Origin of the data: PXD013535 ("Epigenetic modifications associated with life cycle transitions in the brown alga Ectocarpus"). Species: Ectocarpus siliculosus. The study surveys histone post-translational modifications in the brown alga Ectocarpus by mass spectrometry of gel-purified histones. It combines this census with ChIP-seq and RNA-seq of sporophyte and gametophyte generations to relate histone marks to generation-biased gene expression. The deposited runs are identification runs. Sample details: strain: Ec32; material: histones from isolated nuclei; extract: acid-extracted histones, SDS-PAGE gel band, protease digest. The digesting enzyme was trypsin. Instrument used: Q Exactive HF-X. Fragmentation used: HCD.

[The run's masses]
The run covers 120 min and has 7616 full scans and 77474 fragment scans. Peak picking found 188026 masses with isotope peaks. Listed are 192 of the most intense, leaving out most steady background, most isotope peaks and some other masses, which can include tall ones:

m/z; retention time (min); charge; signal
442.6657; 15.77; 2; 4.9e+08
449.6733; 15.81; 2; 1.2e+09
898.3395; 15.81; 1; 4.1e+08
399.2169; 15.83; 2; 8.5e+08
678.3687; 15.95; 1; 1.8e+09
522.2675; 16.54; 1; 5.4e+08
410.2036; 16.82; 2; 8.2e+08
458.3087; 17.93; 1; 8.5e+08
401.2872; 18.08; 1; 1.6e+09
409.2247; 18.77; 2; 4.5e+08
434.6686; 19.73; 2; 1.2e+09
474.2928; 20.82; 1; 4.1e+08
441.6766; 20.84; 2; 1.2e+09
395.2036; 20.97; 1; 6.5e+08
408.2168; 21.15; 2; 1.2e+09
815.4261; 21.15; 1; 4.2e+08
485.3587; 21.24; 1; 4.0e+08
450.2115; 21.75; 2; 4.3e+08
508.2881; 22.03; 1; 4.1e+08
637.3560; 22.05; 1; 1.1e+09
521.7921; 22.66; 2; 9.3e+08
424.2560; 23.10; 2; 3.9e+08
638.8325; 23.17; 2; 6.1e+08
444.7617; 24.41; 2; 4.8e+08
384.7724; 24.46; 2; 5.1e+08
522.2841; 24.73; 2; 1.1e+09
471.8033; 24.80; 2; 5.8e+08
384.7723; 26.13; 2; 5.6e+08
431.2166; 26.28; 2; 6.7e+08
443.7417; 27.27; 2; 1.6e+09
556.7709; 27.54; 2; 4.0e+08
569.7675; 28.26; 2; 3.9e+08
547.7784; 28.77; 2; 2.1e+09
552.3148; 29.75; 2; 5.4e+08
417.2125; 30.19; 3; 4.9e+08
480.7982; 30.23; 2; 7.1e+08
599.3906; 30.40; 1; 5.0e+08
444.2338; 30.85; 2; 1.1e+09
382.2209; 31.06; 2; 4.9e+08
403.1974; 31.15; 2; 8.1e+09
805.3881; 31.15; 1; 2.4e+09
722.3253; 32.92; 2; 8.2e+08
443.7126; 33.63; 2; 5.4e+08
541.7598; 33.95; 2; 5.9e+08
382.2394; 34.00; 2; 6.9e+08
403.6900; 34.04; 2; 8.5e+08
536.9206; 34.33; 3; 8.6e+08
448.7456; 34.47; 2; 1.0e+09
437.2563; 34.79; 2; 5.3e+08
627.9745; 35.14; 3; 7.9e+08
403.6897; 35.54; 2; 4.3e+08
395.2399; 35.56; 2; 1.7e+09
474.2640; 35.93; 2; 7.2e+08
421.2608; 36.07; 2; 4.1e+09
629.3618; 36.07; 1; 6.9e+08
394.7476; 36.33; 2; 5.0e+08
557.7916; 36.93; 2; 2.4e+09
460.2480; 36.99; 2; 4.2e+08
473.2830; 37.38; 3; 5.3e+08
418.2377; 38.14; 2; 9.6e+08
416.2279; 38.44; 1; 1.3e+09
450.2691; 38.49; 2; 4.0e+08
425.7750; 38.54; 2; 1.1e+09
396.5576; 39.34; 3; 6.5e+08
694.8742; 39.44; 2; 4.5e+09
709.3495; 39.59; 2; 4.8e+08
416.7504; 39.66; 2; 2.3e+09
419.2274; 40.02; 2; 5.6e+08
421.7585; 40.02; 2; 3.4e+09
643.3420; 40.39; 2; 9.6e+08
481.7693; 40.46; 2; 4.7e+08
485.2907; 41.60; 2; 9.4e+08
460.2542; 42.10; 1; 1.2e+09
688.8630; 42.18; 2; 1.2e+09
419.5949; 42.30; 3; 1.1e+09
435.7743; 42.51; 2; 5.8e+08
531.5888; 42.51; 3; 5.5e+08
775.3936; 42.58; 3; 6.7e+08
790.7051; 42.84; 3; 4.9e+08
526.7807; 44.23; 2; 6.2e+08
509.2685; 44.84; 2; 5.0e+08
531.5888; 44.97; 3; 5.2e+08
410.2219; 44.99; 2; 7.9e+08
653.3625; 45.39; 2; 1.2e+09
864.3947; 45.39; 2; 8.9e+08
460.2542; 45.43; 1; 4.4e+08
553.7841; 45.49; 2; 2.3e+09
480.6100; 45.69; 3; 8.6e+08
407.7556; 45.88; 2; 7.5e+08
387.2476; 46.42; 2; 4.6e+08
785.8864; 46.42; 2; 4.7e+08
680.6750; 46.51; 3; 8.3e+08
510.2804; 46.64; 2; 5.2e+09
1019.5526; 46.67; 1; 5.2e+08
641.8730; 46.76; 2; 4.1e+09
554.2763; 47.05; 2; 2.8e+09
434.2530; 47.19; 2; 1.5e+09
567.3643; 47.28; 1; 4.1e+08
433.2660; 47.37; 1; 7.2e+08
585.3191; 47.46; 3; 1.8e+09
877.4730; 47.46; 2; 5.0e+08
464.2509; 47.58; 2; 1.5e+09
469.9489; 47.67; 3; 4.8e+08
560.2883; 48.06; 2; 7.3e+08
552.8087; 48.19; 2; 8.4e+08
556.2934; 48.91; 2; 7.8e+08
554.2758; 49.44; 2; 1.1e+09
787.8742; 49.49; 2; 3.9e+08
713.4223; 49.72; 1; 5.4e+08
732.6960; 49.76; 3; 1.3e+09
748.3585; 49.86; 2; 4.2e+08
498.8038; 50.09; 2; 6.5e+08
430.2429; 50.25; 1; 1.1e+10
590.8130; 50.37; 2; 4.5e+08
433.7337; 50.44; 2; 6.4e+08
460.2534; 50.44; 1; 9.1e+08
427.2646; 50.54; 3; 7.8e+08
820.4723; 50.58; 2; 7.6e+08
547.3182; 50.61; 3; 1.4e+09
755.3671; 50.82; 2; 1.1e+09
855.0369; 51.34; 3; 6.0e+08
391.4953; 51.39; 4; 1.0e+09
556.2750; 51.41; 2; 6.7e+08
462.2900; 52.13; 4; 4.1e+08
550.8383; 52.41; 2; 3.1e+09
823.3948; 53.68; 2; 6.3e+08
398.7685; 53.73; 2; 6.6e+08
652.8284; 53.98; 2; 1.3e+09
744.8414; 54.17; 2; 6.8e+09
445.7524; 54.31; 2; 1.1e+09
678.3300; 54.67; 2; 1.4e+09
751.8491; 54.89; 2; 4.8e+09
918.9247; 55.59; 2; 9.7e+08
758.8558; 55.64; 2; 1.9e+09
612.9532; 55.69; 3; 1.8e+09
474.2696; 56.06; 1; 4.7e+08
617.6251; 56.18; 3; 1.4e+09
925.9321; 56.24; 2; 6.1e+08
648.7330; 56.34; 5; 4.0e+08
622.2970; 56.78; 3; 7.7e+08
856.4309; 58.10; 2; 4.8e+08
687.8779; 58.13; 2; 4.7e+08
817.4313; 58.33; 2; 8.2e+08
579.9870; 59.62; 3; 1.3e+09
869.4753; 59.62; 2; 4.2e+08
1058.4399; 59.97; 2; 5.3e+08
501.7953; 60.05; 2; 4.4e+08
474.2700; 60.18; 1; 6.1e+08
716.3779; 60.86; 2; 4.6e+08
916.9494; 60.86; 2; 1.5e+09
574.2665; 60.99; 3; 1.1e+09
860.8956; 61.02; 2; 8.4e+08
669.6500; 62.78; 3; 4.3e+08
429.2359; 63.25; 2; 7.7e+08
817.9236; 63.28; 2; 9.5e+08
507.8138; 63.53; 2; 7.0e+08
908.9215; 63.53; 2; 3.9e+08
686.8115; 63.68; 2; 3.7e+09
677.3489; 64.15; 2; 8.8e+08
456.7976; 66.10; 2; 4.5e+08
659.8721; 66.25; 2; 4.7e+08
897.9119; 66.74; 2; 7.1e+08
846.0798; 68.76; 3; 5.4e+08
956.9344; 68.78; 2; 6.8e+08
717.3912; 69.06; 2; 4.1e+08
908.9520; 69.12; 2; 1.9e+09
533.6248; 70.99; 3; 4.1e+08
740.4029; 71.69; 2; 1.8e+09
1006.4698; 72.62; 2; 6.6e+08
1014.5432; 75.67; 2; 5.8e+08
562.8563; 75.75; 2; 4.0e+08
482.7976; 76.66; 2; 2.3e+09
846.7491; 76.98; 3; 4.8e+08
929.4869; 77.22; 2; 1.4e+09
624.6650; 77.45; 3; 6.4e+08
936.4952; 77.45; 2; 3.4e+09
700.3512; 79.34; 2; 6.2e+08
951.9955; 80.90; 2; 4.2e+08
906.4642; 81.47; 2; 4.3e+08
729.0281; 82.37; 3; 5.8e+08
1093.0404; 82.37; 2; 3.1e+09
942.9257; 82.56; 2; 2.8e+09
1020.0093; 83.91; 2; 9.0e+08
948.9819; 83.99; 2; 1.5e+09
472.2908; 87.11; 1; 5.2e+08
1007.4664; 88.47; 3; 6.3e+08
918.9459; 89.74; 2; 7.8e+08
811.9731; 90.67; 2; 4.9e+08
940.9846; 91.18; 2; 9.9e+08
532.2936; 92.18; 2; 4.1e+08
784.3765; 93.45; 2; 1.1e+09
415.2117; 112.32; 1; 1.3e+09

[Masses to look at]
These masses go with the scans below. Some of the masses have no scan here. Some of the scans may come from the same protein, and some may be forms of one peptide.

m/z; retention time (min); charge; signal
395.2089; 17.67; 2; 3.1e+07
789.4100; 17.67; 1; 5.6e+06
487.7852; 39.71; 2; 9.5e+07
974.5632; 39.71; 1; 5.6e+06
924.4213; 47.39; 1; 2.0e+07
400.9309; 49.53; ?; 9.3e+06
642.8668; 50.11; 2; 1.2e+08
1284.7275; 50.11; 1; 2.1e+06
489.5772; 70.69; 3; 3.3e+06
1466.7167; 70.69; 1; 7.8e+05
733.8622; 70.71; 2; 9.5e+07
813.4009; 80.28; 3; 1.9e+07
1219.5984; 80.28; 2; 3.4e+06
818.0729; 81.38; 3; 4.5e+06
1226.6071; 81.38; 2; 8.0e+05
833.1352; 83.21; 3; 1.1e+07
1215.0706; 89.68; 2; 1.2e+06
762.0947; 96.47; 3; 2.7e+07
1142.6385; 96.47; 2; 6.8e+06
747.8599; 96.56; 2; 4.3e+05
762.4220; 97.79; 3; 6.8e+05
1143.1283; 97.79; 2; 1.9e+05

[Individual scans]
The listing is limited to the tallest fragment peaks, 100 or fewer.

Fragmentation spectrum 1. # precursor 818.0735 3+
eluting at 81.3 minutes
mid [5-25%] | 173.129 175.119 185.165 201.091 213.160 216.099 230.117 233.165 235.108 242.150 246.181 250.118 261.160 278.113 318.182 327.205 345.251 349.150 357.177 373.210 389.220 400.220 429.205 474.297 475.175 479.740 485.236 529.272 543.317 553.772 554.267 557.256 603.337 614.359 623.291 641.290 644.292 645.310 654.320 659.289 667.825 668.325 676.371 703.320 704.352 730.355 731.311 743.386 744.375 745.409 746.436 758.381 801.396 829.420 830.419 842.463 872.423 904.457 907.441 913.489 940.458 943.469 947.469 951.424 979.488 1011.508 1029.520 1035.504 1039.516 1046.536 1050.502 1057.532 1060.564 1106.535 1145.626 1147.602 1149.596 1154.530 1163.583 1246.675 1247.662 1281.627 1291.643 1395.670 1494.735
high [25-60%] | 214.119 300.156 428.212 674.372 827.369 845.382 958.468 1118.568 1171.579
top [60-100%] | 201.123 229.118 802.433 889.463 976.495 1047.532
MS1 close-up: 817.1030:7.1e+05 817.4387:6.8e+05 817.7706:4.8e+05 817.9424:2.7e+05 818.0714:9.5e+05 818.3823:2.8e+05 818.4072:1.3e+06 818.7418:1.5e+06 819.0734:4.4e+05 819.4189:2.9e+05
Rank 1: DLAGAGC(pam)SVIVNYAASSGAAEEVVK
Assignment confidence: 90%
Interpreted peaks: y11 = 1047.532, y10 = 976.495, y8 = 802.433, a2 = 201.123, b2 = 229.118, y9 = 889.463, y12 = 1118.568, b10 = 958.468, y6 = 674.372, b9 = 845.382, int. VN = 214.119, b3 = 300.156, b12 = 1171.579, b5 = 428.212, b9-H2O = 827.369, b11 = 1057.532, y7 = 745.409, b4 = 357.177, b10-H2O = 940.458, y4 = 474.297, int. NY = 278.113, y5 = 603.337, int. NY-CO = 250.118, b7 = 659.289, int. NYA = 349.150, y13 = 1281.627, y2 = 246.181, int. YA = 235.108, y14 = 1395.670, y3 = 345.251, a5 = 400.220, y11-H2O = 1029.520, int. IVN = 327.205, int. VI-CO = 185.165, y7^2 = 373.210, int. SGA = 216.099, int. LAG = 242.150, b6 = 485.236, y10-H2O^2 = 479.740, int. VI = 213.160, b11-H2O = 1039.516, y3^2 = 173.129, y15 = 1494.735

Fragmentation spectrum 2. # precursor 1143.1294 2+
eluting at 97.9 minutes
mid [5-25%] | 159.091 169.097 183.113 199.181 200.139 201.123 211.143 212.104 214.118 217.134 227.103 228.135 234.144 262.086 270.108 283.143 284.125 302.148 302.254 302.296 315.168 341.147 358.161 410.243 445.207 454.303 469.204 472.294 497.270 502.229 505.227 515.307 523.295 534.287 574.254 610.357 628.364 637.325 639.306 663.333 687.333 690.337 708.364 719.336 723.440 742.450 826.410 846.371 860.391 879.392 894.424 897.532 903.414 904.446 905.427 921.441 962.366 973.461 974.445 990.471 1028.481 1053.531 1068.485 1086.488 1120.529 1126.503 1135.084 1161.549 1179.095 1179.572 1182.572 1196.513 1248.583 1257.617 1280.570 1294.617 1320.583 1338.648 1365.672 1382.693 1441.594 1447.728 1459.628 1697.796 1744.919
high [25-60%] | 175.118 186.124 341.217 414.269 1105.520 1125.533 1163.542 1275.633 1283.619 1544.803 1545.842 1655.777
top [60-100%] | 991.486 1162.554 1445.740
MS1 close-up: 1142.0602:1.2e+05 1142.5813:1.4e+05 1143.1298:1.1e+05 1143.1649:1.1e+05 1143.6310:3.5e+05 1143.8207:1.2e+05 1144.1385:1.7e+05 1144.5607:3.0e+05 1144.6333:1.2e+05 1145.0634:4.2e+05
Rank 1: IINISSIVGLIGNPGQ(deam)ANYAAAK
Assignment confidence: 95%
Interpreted peaks: y12 = 1162.554, y10 = 991.486, y15 = 1445.740, y13 = 1275.633, b3 = 341.217, y16 = 1544.803, y11 = 1105.520, b4 = 454.303, b6-H2O = 610.357, b7-H2O = 723.440, int. AAA = 214.118, b9 = 897.532, b6 = 628.364, y10-NH3 = 974.445, y7 = 708.364, y2-H2O = 200.139, y2-NH3 = 201.123, y18 = 1744.919, int. PGQ(deam)AN = 469.204, a2 = 199.181, y9 = 894.424, y6 = 637.325, y5 = 523.295, int. NIS = 315.168, int. PGQ(deam) = 284.125

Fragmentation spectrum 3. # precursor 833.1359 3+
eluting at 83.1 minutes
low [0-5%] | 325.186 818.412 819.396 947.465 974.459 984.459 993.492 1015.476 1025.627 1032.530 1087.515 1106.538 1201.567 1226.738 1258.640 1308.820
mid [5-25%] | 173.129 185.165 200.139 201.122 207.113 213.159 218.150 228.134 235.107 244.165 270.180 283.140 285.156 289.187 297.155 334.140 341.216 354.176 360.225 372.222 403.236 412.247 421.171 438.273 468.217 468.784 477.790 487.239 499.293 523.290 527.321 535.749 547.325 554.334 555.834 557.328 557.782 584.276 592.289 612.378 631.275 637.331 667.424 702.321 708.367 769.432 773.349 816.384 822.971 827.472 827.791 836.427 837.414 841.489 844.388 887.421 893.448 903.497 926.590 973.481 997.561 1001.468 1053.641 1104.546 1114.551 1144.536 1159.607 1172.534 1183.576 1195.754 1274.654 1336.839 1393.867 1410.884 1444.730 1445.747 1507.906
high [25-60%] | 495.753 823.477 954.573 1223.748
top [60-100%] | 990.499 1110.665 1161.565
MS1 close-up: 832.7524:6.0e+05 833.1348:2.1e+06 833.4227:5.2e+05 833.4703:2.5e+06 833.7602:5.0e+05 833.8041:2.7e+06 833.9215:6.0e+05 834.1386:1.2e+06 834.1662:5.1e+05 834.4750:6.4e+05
Compared with scan 2, this peptide measures about 212.14 Da heavier. The peaks in common include that scan's y5, y6 and y7.
Rank 1: GRIINISSIVGLIGNPGQANYAAAK
Assignment confidence: 99%
Interpreted peaks: y10 = 990.499, b11 = 1110.665, y12 = 1161.565, y10^2 = 495.753, b12 = 1223.748, b9 = 954.573, b8-H2O = 823.477, y7 = 708.367, b8 = 841.489, y9 = 893.448, b10 = 1053.641, y11 = 1104.546, b15 = 1507.906, b11^2 = 555.834, y13 = 1274.654, a12 = 1195.754, y8 = 836.427, y6 = 637.331, int. PGQ = 283.140, b14 = 1393.867, y3 = 289.187, y2 = 218.150, y4 = 360.225, b9-H2O^2 = 468.784, y12-NH3 = 1144.536, int. IN = 228.134, b13 = 1336.839, b6 = 667.424, y5 = 523.290, int. IV-CO = 185.165, y10-NH3 = 973.481, int. YA = 235.107, int. IV = 213.159, int. YA-CO = 207.113, int. IGN = 285.156, y2-H2O = 200.139, b10^2 = 527.321, b12^2 = 612.378, b9^2 = 477.790, y10-NH3^2 = 487.239, b8-H2O^2 = 412.247, int. PGQAN = 468.217, b11-NH3^2 = 547.325, int. PGQA = 354.176, y2-NH3 = 201.122, b17-NH3^2 = 822.971, int. IIN = 341.216, int. IVG = 270.180, y8-NH3 = 819.396, y11-NH3 = 1087.515

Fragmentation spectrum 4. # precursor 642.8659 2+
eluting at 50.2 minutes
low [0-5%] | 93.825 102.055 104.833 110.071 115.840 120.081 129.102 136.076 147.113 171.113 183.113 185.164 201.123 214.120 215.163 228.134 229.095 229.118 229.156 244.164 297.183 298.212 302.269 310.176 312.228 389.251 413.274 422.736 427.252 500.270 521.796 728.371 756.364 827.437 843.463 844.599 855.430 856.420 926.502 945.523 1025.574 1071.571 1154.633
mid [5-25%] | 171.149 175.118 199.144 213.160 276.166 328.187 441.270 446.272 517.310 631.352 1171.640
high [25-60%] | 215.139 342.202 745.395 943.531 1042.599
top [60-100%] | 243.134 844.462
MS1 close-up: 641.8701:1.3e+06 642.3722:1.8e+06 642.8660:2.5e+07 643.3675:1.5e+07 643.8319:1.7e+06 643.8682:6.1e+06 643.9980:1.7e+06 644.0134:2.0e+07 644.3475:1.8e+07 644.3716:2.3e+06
Rank 1: IEVVVNNAGITR
Assignment confidence: 99%
Interpreted peaks: b2 = 243.134, y8 = 844.462, b3 = 342.202, y7 = 745.395, y9 = 943.531, a2 = 215.139, y10 = 1042.599, int. VV-CO = 171.149, int. VV = 199.144, b4 = 441.270, y4 = 446.272, y6 = 631.352, y5 = 517.310, y1 = 175.118, y2 = 276.166, y11 = 1171.640, int. EVV = 328.187, a4 = 413.274, y8-NH3 = 827.437, int. EV = 229.118, int. EV-CO = 201.123, y7-NH3 = 728.371, int. VVV = 298.212, y9-NH3 = 926.502, int. EVVV = 427.252, int. EVV-H2O = 310.176, y8^2 = 422.736, imm(E) = 102.055, y10-NH3 = 1025.574, int. VN = 214.120, y3 = 389.251, int. GI = 171.113, int. NN = 229.095

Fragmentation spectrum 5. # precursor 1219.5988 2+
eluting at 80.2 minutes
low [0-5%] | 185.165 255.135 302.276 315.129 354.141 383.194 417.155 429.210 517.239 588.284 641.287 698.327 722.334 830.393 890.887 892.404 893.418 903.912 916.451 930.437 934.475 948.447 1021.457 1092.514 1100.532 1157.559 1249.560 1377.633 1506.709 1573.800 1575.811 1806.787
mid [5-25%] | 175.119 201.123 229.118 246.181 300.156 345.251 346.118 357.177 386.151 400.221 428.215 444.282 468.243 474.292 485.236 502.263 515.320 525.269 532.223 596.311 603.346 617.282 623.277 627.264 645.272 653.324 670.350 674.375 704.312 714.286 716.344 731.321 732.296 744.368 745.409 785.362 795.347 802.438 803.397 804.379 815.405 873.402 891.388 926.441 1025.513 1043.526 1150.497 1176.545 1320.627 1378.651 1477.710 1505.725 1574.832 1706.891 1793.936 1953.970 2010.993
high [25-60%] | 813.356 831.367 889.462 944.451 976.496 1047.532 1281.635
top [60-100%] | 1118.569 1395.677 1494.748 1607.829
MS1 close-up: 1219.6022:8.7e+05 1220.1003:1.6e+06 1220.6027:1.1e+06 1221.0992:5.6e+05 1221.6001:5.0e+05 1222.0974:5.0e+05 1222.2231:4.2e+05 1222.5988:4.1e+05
Compared with scan 1, the neutral mass is about 14.02 Da lighter. The peaks in common include scan 1's y8, y9, y10, y11, y12, y13, y14 and y15. Shifted by that mass: that scan's b7 to 645.272, b9 to 831.367, b10 to 944.451, b11 to 1043.526, b12 to 1157.559.
Rank 1: DLAGAGC(cam)SVIVNYAASSGAAEEVVK
Assignment confidence: 99%
Interpreted peaks: y14 = 1395.677, y15 = 1494.748, y16 = 1607.829, y12 = 1118.569, y11 = 1047.532, y10 = 976.496, y13 = 1281.635, b9-H2O = 813.356, y9 = 889.462, b9 = 831.367, b10 = 944.451, b5 = 428.215, y8 = 802.438, y18 = 1793.936, b7 = 645.272, y6 = 674.375, y17 = 1706.891, y4 = 474.292, b8 = 732.296, b10-H2O = 926.441, b4 = 357.177, b8-H2O = 714.286, b6 = 485.236, y2 = 246.181, y20 = 2010.993, a2 = 201.123, b7-H2O = 627.264, b2 = 229.118, b13 = 1320.627, y3 = 345.251, b11 = 1043.526, y14-NH3 = 1378.651, a5 = 400.221, int. GAGC(cam) = 346.118, y7 = 745.409, b3 = 300.156, y19 = 1953.970, b11-H2O = 1025.513, y15-NH3 = 1477.710, b12 = 1157.559, a10 = 916.451

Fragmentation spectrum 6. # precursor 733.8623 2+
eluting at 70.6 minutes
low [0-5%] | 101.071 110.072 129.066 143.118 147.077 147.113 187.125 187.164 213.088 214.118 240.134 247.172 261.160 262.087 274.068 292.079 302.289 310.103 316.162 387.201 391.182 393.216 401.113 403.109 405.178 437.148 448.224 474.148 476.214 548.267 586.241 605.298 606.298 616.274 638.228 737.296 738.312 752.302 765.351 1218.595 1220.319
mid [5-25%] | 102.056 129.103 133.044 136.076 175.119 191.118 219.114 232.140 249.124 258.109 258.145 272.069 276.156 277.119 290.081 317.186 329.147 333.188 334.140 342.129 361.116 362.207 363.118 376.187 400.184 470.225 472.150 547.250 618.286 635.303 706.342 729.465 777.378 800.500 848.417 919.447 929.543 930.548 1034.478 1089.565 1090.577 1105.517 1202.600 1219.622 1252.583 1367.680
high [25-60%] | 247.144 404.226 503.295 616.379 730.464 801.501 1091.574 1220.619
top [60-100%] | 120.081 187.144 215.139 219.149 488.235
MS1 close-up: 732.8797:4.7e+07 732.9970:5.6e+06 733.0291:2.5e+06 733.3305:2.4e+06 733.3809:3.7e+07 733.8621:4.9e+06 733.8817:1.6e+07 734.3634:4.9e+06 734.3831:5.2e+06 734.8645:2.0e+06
Rank 1: TLFADAAAAFPDEK
Assignment confidence: 99%
Interpreted peaks: a2 = 187.144, imm(F) = 120.081, y4 = 488.235, b2 = 215.139, y5 = 635.303, y10 = 1034.478, y7 = 777.378, y6 = 706.342, y8 = 848.417, y2 = 276.156, int. FAD = 334.140, y12 = 1252.583, y11 = 1105.517, b3 = 362.207, y9 = 919.447, int. PDE = 342.129, y2-H2O = 258.145, y4-H2O = 470.225, int. ADAA = 329.147, y1-H2O = 129.103, imm(E) = 102.056, int. ADA = 258.109, y1 = 147.113, b5 = 548.267, y3 = 391.182, int. FADA = 405.178, int. AAFP = 387.201, int. AAA = 214.118
Probable co-eluting peptide: VFEC(cam)EALLVATGR (2+, m/z 732.88): y1 = 175.119, y2 = 232.140, b2 = 247.144, y3 = 333.188, b3 = 376.187, y4 = 404.226, y5 = 503.295, y6 = 616.379, y7 = 729.465, y8 = 800.500, y9 = 929.543, y10 = 1089.565

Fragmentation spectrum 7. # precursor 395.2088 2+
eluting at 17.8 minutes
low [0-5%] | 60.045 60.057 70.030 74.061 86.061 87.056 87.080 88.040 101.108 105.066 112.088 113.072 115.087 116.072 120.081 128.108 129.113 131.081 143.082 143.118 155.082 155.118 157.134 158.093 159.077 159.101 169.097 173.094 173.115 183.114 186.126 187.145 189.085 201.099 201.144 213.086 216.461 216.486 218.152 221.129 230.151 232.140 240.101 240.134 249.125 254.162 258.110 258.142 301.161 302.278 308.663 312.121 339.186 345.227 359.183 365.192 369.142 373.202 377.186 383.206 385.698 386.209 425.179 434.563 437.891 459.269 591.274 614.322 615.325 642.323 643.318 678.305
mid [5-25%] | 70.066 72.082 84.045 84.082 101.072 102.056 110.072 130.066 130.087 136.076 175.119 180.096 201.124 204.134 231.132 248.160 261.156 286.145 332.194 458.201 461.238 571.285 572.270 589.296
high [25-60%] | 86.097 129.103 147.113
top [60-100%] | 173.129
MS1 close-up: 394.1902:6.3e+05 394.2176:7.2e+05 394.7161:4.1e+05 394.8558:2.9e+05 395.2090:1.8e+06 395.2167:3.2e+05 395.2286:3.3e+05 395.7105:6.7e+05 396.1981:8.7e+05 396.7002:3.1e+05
Rank 1: SIQEAGGK
Assignment confidence: 99%
Interpreted peaks: a2 = 173.129, imm(L/I) = 86.097, y1 = 147.113, y1-H2O = 129.103, imm(K-NH3) = 84.082, y6-NH3 = 572.270, y1-NH3 = 130.087, y6 = 589.296, b2 = 201.124, y4 = 332.194, y6-H2O = 571.285, y3 = 261.156, imm(Q) = 101.072, y5 = 461.238, y6-H2O^2 = 286.145, y2 = 204.134, imm(E) = 102.056, imm(E-H2O) = 84.045, a1 = 60.045, int. QE = 258.110, prec-H2O^2 = 386.209, y2-H2O = 186.126, imm(K) = 101.108, b2-H2O = 183.114, int. QE-H2O = 240.101

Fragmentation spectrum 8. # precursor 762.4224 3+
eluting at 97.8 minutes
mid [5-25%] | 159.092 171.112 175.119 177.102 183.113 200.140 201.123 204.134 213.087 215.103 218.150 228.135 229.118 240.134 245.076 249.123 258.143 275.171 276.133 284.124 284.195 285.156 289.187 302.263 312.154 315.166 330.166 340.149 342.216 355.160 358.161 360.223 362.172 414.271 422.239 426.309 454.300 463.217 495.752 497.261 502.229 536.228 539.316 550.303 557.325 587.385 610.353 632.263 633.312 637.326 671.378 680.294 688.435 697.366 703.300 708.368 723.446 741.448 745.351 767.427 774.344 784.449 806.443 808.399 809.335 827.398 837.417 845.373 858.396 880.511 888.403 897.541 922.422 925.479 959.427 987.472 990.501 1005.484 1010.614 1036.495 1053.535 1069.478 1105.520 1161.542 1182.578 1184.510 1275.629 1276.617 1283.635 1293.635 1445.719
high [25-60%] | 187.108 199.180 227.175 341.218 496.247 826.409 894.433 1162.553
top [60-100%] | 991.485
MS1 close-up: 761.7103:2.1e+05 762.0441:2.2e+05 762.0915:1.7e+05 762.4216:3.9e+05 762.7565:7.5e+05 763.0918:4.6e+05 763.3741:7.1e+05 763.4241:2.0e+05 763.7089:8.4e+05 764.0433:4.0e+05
Same neutral mass as scan 2, in a different charge state and at about the same time. Recurring here: scan 2's y6, y7, y9, y10, y11, y12, y13 and y15.
Rank 1: IINISSIVGLIGNPGQ(deam)ANYAAAK
Assignment confidence: 98%
Interpreted peaks: y10 = 991.485, y10^2 = 496.247, a2 = 199.180, b3 = 341.218, y12 = 1162.553, y9 = 894.433, b2 = 227.175, y2-NH3 = 201.123, b9 = 897.541, int. IN = 228.135, y7 = 708.368, y2-H2O = 200.140, b7-H2O = 723.446, y6 = 637.326, y13 = 1275.629, y8 = 837.417, y11 = 1105.520, y2 = 218.150, b6-H2O = 610.353, y4 = 360.223, int. PGQ(deam) = 284.124, int. IGN = 285.156, y3 = 289.187, b4 = 454.300, y4-H2O = 342.216, b10 = 1010.614, b9-NH3 = 880.511, int. PGQ(deam)A = 355.160, int. GL = 171.112, a4 = 426.309, int. PGQ(deam)ANY = 632.263, y15 = 1445.719, int. GLI = 284.195, b7 = 741.448, int. NIS = 315.166

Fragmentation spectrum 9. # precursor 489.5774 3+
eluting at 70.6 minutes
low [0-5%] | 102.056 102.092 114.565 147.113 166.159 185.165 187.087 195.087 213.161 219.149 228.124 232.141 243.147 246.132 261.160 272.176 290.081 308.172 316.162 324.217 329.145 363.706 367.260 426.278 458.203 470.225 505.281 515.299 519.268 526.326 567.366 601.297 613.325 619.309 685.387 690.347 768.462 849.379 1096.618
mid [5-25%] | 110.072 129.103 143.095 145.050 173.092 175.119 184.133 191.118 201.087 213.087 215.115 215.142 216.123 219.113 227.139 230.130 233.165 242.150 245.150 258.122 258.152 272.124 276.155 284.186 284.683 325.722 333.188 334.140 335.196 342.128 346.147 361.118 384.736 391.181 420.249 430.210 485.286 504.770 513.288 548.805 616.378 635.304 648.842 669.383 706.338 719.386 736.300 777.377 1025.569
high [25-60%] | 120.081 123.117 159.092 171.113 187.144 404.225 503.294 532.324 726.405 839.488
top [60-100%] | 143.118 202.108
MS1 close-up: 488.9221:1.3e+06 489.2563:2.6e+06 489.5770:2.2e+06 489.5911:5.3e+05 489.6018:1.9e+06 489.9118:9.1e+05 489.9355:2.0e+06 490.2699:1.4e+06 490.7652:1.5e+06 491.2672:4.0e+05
Same neutral mass as scan 6, in a different charge state and at about the same time. The peaks in common include scan 6's b2, y1, y2, y3, y5, y6 and y7.
Rank 1: TLFADAAAAFPDEK
Assignment confidence: 90%
Interpreted peaks: imm(F) = 120.081, a2 = 187.144, y2 = 276.155, y5 = 635.304, b2 = 215.142, y6 = 706.338, y1-H2O = 129.103, y3 = 391.181, y7 = 777.377, y3-H2O^2 = 187.087, y1 = 147.113, imm(E) = 102.056, b7 = 690.347, y4-H2O = 470.225, b6-H2O = 601.297, b6 = 619.309
Probable co-eluting peptide: VFEC(cam)EALLVATGR (3+, m/z 488.92): y1 = 175.119, y2 = 232.141, y3 = 333.188, y4 = 404.225, y5 = 503.294, y6 = 616.378, b6 = 736.300, b7 = 849.379

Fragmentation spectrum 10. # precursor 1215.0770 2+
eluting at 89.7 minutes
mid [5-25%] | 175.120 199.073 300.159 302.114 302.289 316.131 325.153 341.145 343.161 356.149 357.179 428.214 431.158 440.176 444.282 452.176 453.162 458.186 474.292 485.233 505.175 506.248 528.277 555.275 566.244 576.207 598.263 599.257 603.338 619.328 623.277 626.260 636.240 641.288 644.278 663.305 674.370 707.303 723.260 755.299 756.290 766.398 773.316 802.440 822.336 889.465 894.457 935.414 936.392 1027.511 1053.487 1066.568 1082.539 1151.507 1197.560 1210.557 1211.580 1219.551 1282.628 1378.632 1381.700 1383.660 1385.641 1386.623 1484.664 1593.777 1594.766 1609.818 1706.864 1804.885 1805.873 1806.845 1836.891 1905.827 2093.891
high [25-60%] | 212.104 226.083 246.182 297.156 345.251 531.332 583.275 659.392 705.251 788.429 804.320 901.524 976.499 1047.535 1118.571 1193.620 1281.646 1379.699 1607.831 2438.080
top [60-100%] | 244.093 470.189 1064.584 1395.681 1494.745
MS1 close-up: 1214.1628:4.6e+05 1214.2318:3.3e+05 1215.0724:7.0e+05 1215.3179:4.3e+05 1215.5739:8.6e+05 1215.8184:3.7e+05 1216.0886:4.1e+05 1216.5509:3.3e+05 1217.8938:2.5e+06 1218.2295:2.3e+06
Against scan 5, this peptide measures about 9.04 Da lighter. Recurring here: scan 5's y9, y10, y11, y12, y13, y14, y15 and y16. Moved by the same mass: scan 5's b7 to 636.240, b8 to 723.260, b9 to 822.336, b10 to 935.414.
Rank 1: DLAGAGC(triox)SVIVNYAASSGAAEEVVK
Assignment confidence: 90%
Interpreted peaks: y15 = 1494.745, y14 = 1395.681, b9-H2O = 804.320, y16 = 1607.831, y11 = 1047.535, y12 = 1118.571, y10 = 976.499, b8-H2O = 705.251, y2 = 246.182, y13 = 1281.646, y3 = 345.251, y9 = 889.465, b8 = 723.260, y8 = 802.440, y4 = 474.292, y6 = 674.370, b6 = 485.233, y5 = 603.338, b10 = 935.414, b7 = 636.240, b5 = 428.214, b9 = 822.336, b3 = 300.159, y14-NH3 = 1378.632, b4 = 357.179

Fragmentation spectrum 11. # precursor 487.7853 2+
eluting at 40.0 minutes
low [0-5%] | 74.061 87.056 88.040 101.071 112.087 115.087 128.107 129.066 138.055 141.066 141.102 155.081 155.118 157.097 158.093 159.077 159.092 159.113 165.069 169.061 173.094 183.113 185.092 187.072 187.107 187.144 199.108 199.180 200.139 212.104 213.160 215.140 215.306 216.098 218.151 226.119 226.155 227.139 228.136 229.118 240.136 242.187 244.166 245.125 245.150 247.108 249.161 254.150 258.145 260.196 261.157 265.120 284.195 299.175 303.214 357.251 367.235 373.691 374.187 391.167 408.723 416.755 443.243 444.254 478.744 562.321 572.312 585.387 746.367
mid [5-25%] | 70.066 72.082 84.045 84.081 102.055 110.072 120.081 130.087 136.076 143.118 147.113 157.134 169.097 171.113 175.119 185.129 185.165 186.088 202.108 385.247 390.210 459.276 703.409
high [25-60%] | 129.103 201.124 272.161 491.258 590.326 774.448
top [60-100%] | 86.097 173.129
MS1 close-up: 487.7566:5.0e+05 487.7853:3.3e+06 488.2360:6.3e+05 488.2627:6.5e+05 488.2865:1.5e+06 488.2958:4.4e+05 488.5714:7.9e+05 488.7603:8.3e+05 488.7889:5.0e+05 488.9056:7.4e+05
Rank 1: SIAIVTGASR
Assignment confidence: 99%
Interpreted peaks: a2 = 173.129, imm(L/I) = 86.097, b2 = 201.124, y6 = 590.326, b3 = 272.161, y8 = 774.448, y5 = 491.258, imm(V) = 72.082, y1 = 175.119, int. IA-CO = 157.134, y7 = 703.409, y4 = 390.210, int. IA = 185.129, int. IV-CO = 185.165, b4 = 385.247, a3 = 244.166, int. IV = 213.160, imm(T) = 74.061, a4 = 357.251, int. GA-CO = 101.071, b3-H2O = 254.150, int. VTG-H2O = 240.136, int. TG = 159.077, y1-NH3 = 158.093, imm(R-NH3) = 112.087, b2-H2O = 183.113, int. AIV = 284.195, int. GA = 129.066, int. VTG = 258.145, int. TG-H2O = 141.066, b4-H2O = 367.235, int. GAS = 216.098, y2-NH3 = 245.125, y6-H2O = 572.312

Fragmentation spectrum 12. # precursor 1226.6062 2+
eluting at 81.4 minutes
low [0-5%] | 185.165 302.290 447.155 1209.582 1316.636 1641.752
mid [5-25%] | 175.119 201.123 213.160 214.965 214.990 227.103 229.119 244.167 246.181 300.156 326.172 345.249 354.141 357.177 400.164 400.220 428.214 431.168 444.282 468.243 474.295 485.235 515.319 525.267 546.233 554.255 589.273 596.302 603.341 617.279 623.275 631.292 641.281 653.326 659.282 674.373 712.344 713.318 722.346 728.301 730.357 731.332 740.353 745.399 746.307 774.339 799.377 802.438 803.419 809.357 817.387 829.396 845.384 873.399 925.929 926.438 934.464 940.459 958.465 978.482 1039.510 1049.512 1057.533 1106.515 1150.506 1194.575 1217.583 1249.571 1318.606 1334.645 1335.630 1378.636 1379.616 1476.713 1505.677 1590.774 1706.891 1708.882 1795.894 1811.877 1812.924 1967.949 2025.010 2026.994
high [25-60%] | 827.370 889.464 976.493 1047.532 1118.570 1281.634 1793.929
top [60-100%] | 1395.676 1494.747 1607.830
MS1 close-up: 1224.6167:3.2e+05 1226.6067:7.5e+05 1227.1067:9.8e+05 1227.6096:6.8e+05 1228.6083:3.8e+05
Same neutral mass as scan 1, at another charge and at about the same time. Shared peaks include scan 1's y8, y9, y10, y11, y12, y13, y14 and y15.
Rank 1: DLAGAGC(pam)SVIVNYAASSGAAEEVVK
Assignment confidence: 90%
Interpreted peaks: y14 = 1395.676, y15 = 1494.747, y16 = 1607.830, y12 = 1118.570, y11 = 1047.532, y10 = 976.493, y13 = 1281.634, b9-H2O = 827.370, y9 = 889.464, y18 = 1793.929, b9 = 845.384, y8 = 802.438, b7 = 659.282, b10 = 958.465, b5 = 428.214, y17 = 1706.891, y6 = 674.373, b2 = 229.119, b6 = 485.235, a2 = 201.123, b10-H2O = 940.459, y2 = 246.181, y4 = 474.295, y20 = 2025.010, b4 = 357.177, y5 = 603.341, a7 = 631.292, b11 = 1057.533, b13 = 1334.645, b8 = 746.307, b8-H2O = 728.301, a5 = 400.220, a9 = 817.387, y3 = 345.249, int. VI = 213.160, b3 = 300.156, b15 = 1476.713, y14-NH3 = 1378.636, b13-H2O = 1316.636, int. VI-CO = 185.165

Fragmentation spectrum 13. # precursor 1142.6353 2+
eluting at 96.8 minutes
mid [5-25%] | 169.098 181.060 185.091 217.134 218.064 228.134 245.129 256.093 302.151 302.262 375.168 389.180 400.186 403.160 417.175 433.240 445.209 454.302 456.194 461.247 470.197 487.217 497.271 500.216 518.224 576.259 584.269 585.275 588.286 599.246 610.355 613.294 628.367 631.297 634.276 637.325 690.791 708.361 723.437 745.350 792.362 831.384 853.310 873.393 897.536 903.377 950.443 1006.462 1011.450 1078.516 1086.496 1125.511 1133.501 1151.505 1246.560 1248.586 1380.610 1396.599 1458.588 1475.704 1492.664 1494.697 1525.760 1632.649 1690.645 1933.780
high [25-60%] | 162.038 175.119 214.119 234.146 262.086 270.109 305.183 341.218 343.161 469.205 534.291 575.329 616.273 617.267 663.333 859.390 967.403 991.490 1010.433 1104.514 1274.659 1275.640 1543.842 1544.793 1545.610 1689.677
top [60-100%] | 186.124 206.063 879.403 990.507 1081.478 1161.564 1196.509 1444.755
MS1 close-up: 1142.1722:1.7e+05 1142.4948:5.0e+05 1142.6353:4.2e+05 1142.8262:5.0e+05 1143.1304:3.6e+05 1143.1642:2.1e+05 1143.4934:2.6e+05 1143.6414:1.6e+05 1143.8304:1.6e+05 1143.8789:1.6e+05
Compared with scan 2, this peptide measures about 0.99 Da lighter. Shared peaks include scan 2's b3, b4, b6, b9, y6 and y7. Shifted by that mass: that scan's y10 to 990.507, y12 to 1161.564, y13 to 1274.659, y15 to 1444.755, y16 to 1543.842.
Rank 1: IINISSIVGLIGNPGQANYAAAK
Assignment confidence: 99%
Interpreted peaks: y10 = 990.507, y12 = 1161.564, y15 = 1444.755, y13 = 1274.659, y16 = 1543.842, b3 = 341.218, b6-H2O = 610.355, b4 = 454.302, b7-H2O = 723.437, y7 = 708.361, b9 = 897.536, b6 = 628.367, y6 = 637.325

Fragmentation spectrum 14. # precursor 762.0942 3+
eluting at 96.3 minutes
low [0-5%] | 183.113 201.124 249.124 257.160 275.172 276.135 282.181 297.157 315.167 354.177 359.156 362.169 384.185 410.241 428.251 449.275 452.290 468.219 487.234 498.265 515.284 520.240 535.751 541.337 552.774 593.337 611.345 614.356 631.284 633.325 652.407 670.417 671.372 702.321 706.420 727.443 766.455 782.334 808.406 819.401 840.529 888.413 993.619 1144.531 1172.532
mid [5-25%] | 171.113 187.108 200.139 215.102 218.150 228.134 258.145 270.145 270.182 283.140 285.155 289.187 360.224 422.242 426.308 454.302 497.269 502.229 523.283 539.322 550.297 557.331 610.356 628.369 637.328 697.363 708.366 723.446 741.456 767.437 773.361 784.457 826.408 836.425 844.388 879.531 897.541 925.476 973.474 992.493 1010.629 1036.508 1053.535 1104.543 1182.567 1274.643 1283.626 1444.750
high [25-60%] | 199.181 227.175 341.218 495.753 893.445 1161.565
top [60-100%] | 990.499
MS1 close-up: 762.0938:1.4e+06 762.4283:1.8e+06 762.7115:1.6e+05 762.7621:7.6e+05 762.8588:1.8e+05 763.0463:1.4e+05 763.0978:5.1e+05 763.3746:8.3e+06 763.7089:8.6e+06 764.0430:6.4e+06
The same neutral mass as scan 13, at another charge. The peaks in common include that scan's b6, b9, y6, y7, y10, y12, y13 and y15.
Rank 1: IINISSIVGLIGNPGQANYAAAK
Assignment confidence: 99%
Interpreted peaks: y10 = 990.499, y10^2 = 495.753, a2 = 199.181, b3 = 341.218, y12 = 1161.565, y9 = 893.445, b2 = 227.175, y7 = 708.366, b9 = 897.541, y2-H2O = 200.139, int. IN = 228.134, y6 = 637.328, y8 = 836.425, int. PGQ = 283.140, y11 = 1104.543, b7-H2O = 723.446, y3 = 289.187, y4 = 360.224, b6-H2O = 610.356, y2 = 218.150, b4 = 454.302, y13 = 1274.643, int. IGN = 285.155, b10 = 1010.629, b9-H2O = 879.531, a4 = 426.308, y5 = 523.283, b6 = 628.369, int. GL = 171.113, y15 = 1444.750, b7 = 741.456, y10-NH3 = 973.474, int. IVG = 270.182, int. PGQA = 354.177, y10-NH3^2 = 487.234, int. PGQANY = 631.284, y8-NH3 = 819.401, y12-NH3 = 1144.531, b5 = 541.337, y2-NH3 = 201.124, int. NIS = 315.167, int. PGQAN = 468.219, b6-NH3 = 611.345, int. INIS = 428.251, int. NIS-H2O = 297.157, y11^2 = 552.774

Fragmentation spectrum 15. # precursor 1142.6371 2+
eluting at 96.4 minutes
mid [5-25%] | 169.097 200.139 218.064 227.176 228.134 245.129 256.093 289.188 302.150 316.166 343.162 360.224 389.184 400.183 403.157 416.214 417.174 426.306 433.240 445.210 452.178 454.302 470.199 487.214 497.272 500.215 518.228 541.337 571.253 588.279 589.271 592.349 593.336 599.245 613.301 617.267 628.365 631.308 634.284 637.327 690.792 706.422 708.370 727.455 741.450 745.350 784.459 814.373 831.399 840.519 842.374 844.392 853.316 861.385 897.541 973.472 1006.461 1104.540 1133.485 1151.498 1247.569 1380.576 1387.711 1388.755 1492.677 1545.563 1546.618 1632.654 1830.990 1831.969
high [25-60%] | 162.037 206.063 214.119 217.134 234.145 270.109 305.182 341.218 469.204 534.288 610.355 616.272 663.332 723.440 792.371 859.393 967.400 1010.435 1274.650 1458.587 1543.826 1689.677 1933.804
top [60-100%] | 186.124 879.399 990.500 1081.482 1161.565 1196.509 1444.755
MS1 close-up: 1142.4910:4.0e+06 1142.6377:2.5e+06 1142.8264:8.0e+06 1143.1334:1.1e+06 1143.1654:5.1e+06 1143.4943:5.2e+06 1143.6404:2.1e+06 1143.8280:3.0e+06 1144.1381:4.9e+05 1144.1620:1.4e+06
Same neutral mass as scan 14, in a different charge state and at about the same time. Recurring here: scan 14's y4, y6, y7, y10, y11, y12, y13 and y15.
Rank 1: IINISSIVGLIGNPGQANYAAAK
Assignment confidence: 99%
Interpreted peaks: y10 = 990.500, y12 = 1161.565, y15 = 1444.755, b3 = 341.218, int. AAA = 214.119, y13 = 1274.650, y16 = 1543.826, b6-H2O = 610.355, b7-H2O = 723.440, y11 = 1104.540, b9 = 897.541, b4 = 454.302, b6 = 628.365, y7 = 708.370, y6 = 637.327, y3 = 289.188, y4 = 360.224, a4 = 426.306, y19 = 1830.990, b8 = 840.519, b5 = 541.337, y2-H2O = 200.139, b2 = 227.176, b7 = 741.450, y10-NH3 = 973.472

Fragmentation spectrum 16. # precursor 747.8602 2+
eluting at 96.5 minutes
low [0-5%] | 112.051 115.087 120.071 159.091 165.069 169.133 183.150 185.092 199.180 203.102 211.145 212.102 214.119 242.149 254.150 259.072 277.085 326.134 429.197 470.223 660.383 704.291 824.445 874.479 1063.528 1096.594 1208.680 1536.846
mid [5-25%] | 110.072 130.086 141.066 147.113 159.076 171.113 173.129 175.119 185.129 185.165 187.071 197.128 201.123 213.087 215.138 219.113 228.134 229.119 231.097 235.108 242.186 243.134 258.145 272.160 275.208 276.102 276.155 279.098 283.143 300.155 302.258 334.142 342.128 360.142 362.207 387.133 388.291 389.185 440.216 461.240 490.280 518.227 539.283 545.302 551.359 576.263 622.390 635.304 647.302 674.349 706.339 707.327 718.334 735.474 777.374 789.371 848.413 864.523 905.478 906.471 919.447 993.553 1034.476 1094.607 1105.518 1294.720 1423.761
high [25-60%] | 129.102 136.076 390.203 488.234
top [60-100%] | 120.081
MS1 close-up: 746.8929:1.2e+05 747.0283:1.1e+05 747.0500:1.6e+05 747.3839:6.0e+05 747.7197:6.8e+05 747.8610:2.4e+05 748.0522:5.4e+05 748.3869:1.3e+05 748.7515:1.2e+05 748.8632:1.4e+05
Compared with scan 9, this peptide measures about 28.00 Da heavier. The peaks in common include scan 9's y1, y2, y5, y6 and y7. Moved by the same mass: that scan's b2 to 243.134, b6 to 647.302, b7 to 718.334.
Rank 1: (fo)-TLFADAAAAFPDEK
Assignment confidence: 85%
Competing matches: something unlisted (confidence 15%)
Interpreted peaks: imm(F) = 120.081, y4 = 488.234, y1-H2O = 129.102, b3 = 390.203, b2 = 243.134, a2 = 215.138, b6 = 647.302, y1 = 147.113, y7 = 777.374, int. AD = 187.071, b4 = 461.240, y5 = 635.304, y2 = 276.155, int. FAD = 334.142, y10 = 1034.476, b7 = 718.334, int. AD-CO = 159.076, b5 = 576.263, y6 = 706.339, y8 = 848.413, y11 = 1105.518, int. PD = 213.087, y1-NH3 = 130.086, y9 = 919.447, y2-H2O = 258.145, a3 = 362.207, b8 = 789.371, int. PDE = 342.128, int. FA = 219.113, int. PD-CO = 185.092, y4-H2O = 470.223, int. AAA = 214.119

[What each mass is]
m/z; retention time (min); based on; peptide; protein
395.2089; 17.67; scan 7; SIQEAGGK; 3-oxoacyl-[acyl-carrier-protein] reductase (D7FQ82)
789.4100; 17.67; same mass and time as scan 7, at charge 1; SIQEAGGK; 3-oxoacyl-[acyl-carrier-protein] reductase (D7FQ82)
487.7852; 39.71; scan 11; SIAIVTGASR; 3-oxoacyl-[acyl-carrier-protein] reductase (D7FQ82)
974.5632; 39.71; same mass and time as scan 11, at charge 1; SIAIVTGASR; 3-oxoacyl-[acyl-carrier-protein] reductase (D7FQ82)
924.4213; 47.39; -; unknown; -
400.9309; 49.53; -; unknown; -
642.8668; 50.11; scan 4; IEVVVNNAGITR; 3-oxoacyl-[acyl-carrier-protein] reductase (D7FQ82)
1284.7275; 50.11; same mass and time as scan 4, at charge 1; IEVVVNNAGITR; 3-oxoacyl-[acyl-carrier-protein] reductase (D7FQ82)
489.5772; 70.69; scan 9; TLFADAAAAFPDEK; 3-oxoacyl-[acyl-carrier-protein] reductase (D7FQ82)
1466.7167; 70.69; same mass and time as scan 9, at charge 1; TLFADAAAAFPDEK; 3-oxoacyl-[acyl-carrier-protein] reductase (D7FQ82)
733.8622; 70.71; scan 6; TLFADAAAAFPDEK; 3-oxoacyl-[acyl-carrier-protein] reductase (D7FQ82)
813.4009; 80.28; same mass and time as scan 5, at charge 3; DLAGAGC(cam)SVIVNYAASSGAAEEVVK; 3-oxoacyl-[acyl-carrier-protein] reductase (D7FQ82)
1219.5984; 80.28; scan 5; DLAGAGC(cam)SVIVNYAASSGAAEEVVK; 3-oxoacyl-[acyl-carrier-protein] reductase (D7FQ82)
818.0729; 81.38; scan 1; DLAGAGC(pam)SVIVNYAASSGAAEEVVK; 3-oxoacyl-[acyl-carrier-protein] reductase (D7FQ82)
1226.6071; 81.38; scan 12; DLAGAGC(pam)SVIVNYAASSGAAEEVVK; 3-oxoacyl-[acyl-carrier-protein] reductase (D7FQ82)
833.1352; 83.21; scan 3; GRIINISSIVGLIGNPGQANYAAAK; 3-oxoacyl-[acyl-carrier-protein] reductase (D7FQ82)
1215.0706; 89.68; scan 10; DLAGAGC(triox)SVIVNYAASSGAAEEVVK; 3-oxoacyl-[acyl-carrier-protein] reductase (D7FQ82)
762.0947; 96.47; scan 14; IINISSIVGLIGNPGQANYAAAK; 3-oxoacyl-[acyl-carrier-protein] reductase (D7FQ82)
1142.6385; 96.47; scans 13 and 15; IINISSIVGLIGNPGQANYAAAK; 3-oxoacyl-[acyl-carrier-protein] reductase (D7FQ82)
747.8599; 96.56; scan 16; (fo)-TLFADAAAAFPDEK; 3-oxoacyl-[acyl-carrier-protein] reductase (D7FQ82)
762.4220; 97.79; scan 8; IINISSIVGLIGNPGQ(deam)ANYAAAK; 3-oxoacyl-[acyl-carrier-protein] reductase (D7FQ82)
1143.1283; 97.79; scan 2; IINISSIVGLIGNPGQ(deam)ANYAAAK; 3-oxoacyl-[acyl-carrier-protein] reductase (D7FQ82)

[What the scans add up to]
- Scans 1, 2, 3, 4, 5, 6, 7, 8, 9, 10, 11, 12, 13, 14, 15 and 16: 7 peptides of 3-oxoacyl-[acyl-carrier-protein] reductase (Esi_0002_0211, D7FQ82). These scans cover residues 49-58, 67-99, 115-140 and 180-204 of its 292 residues.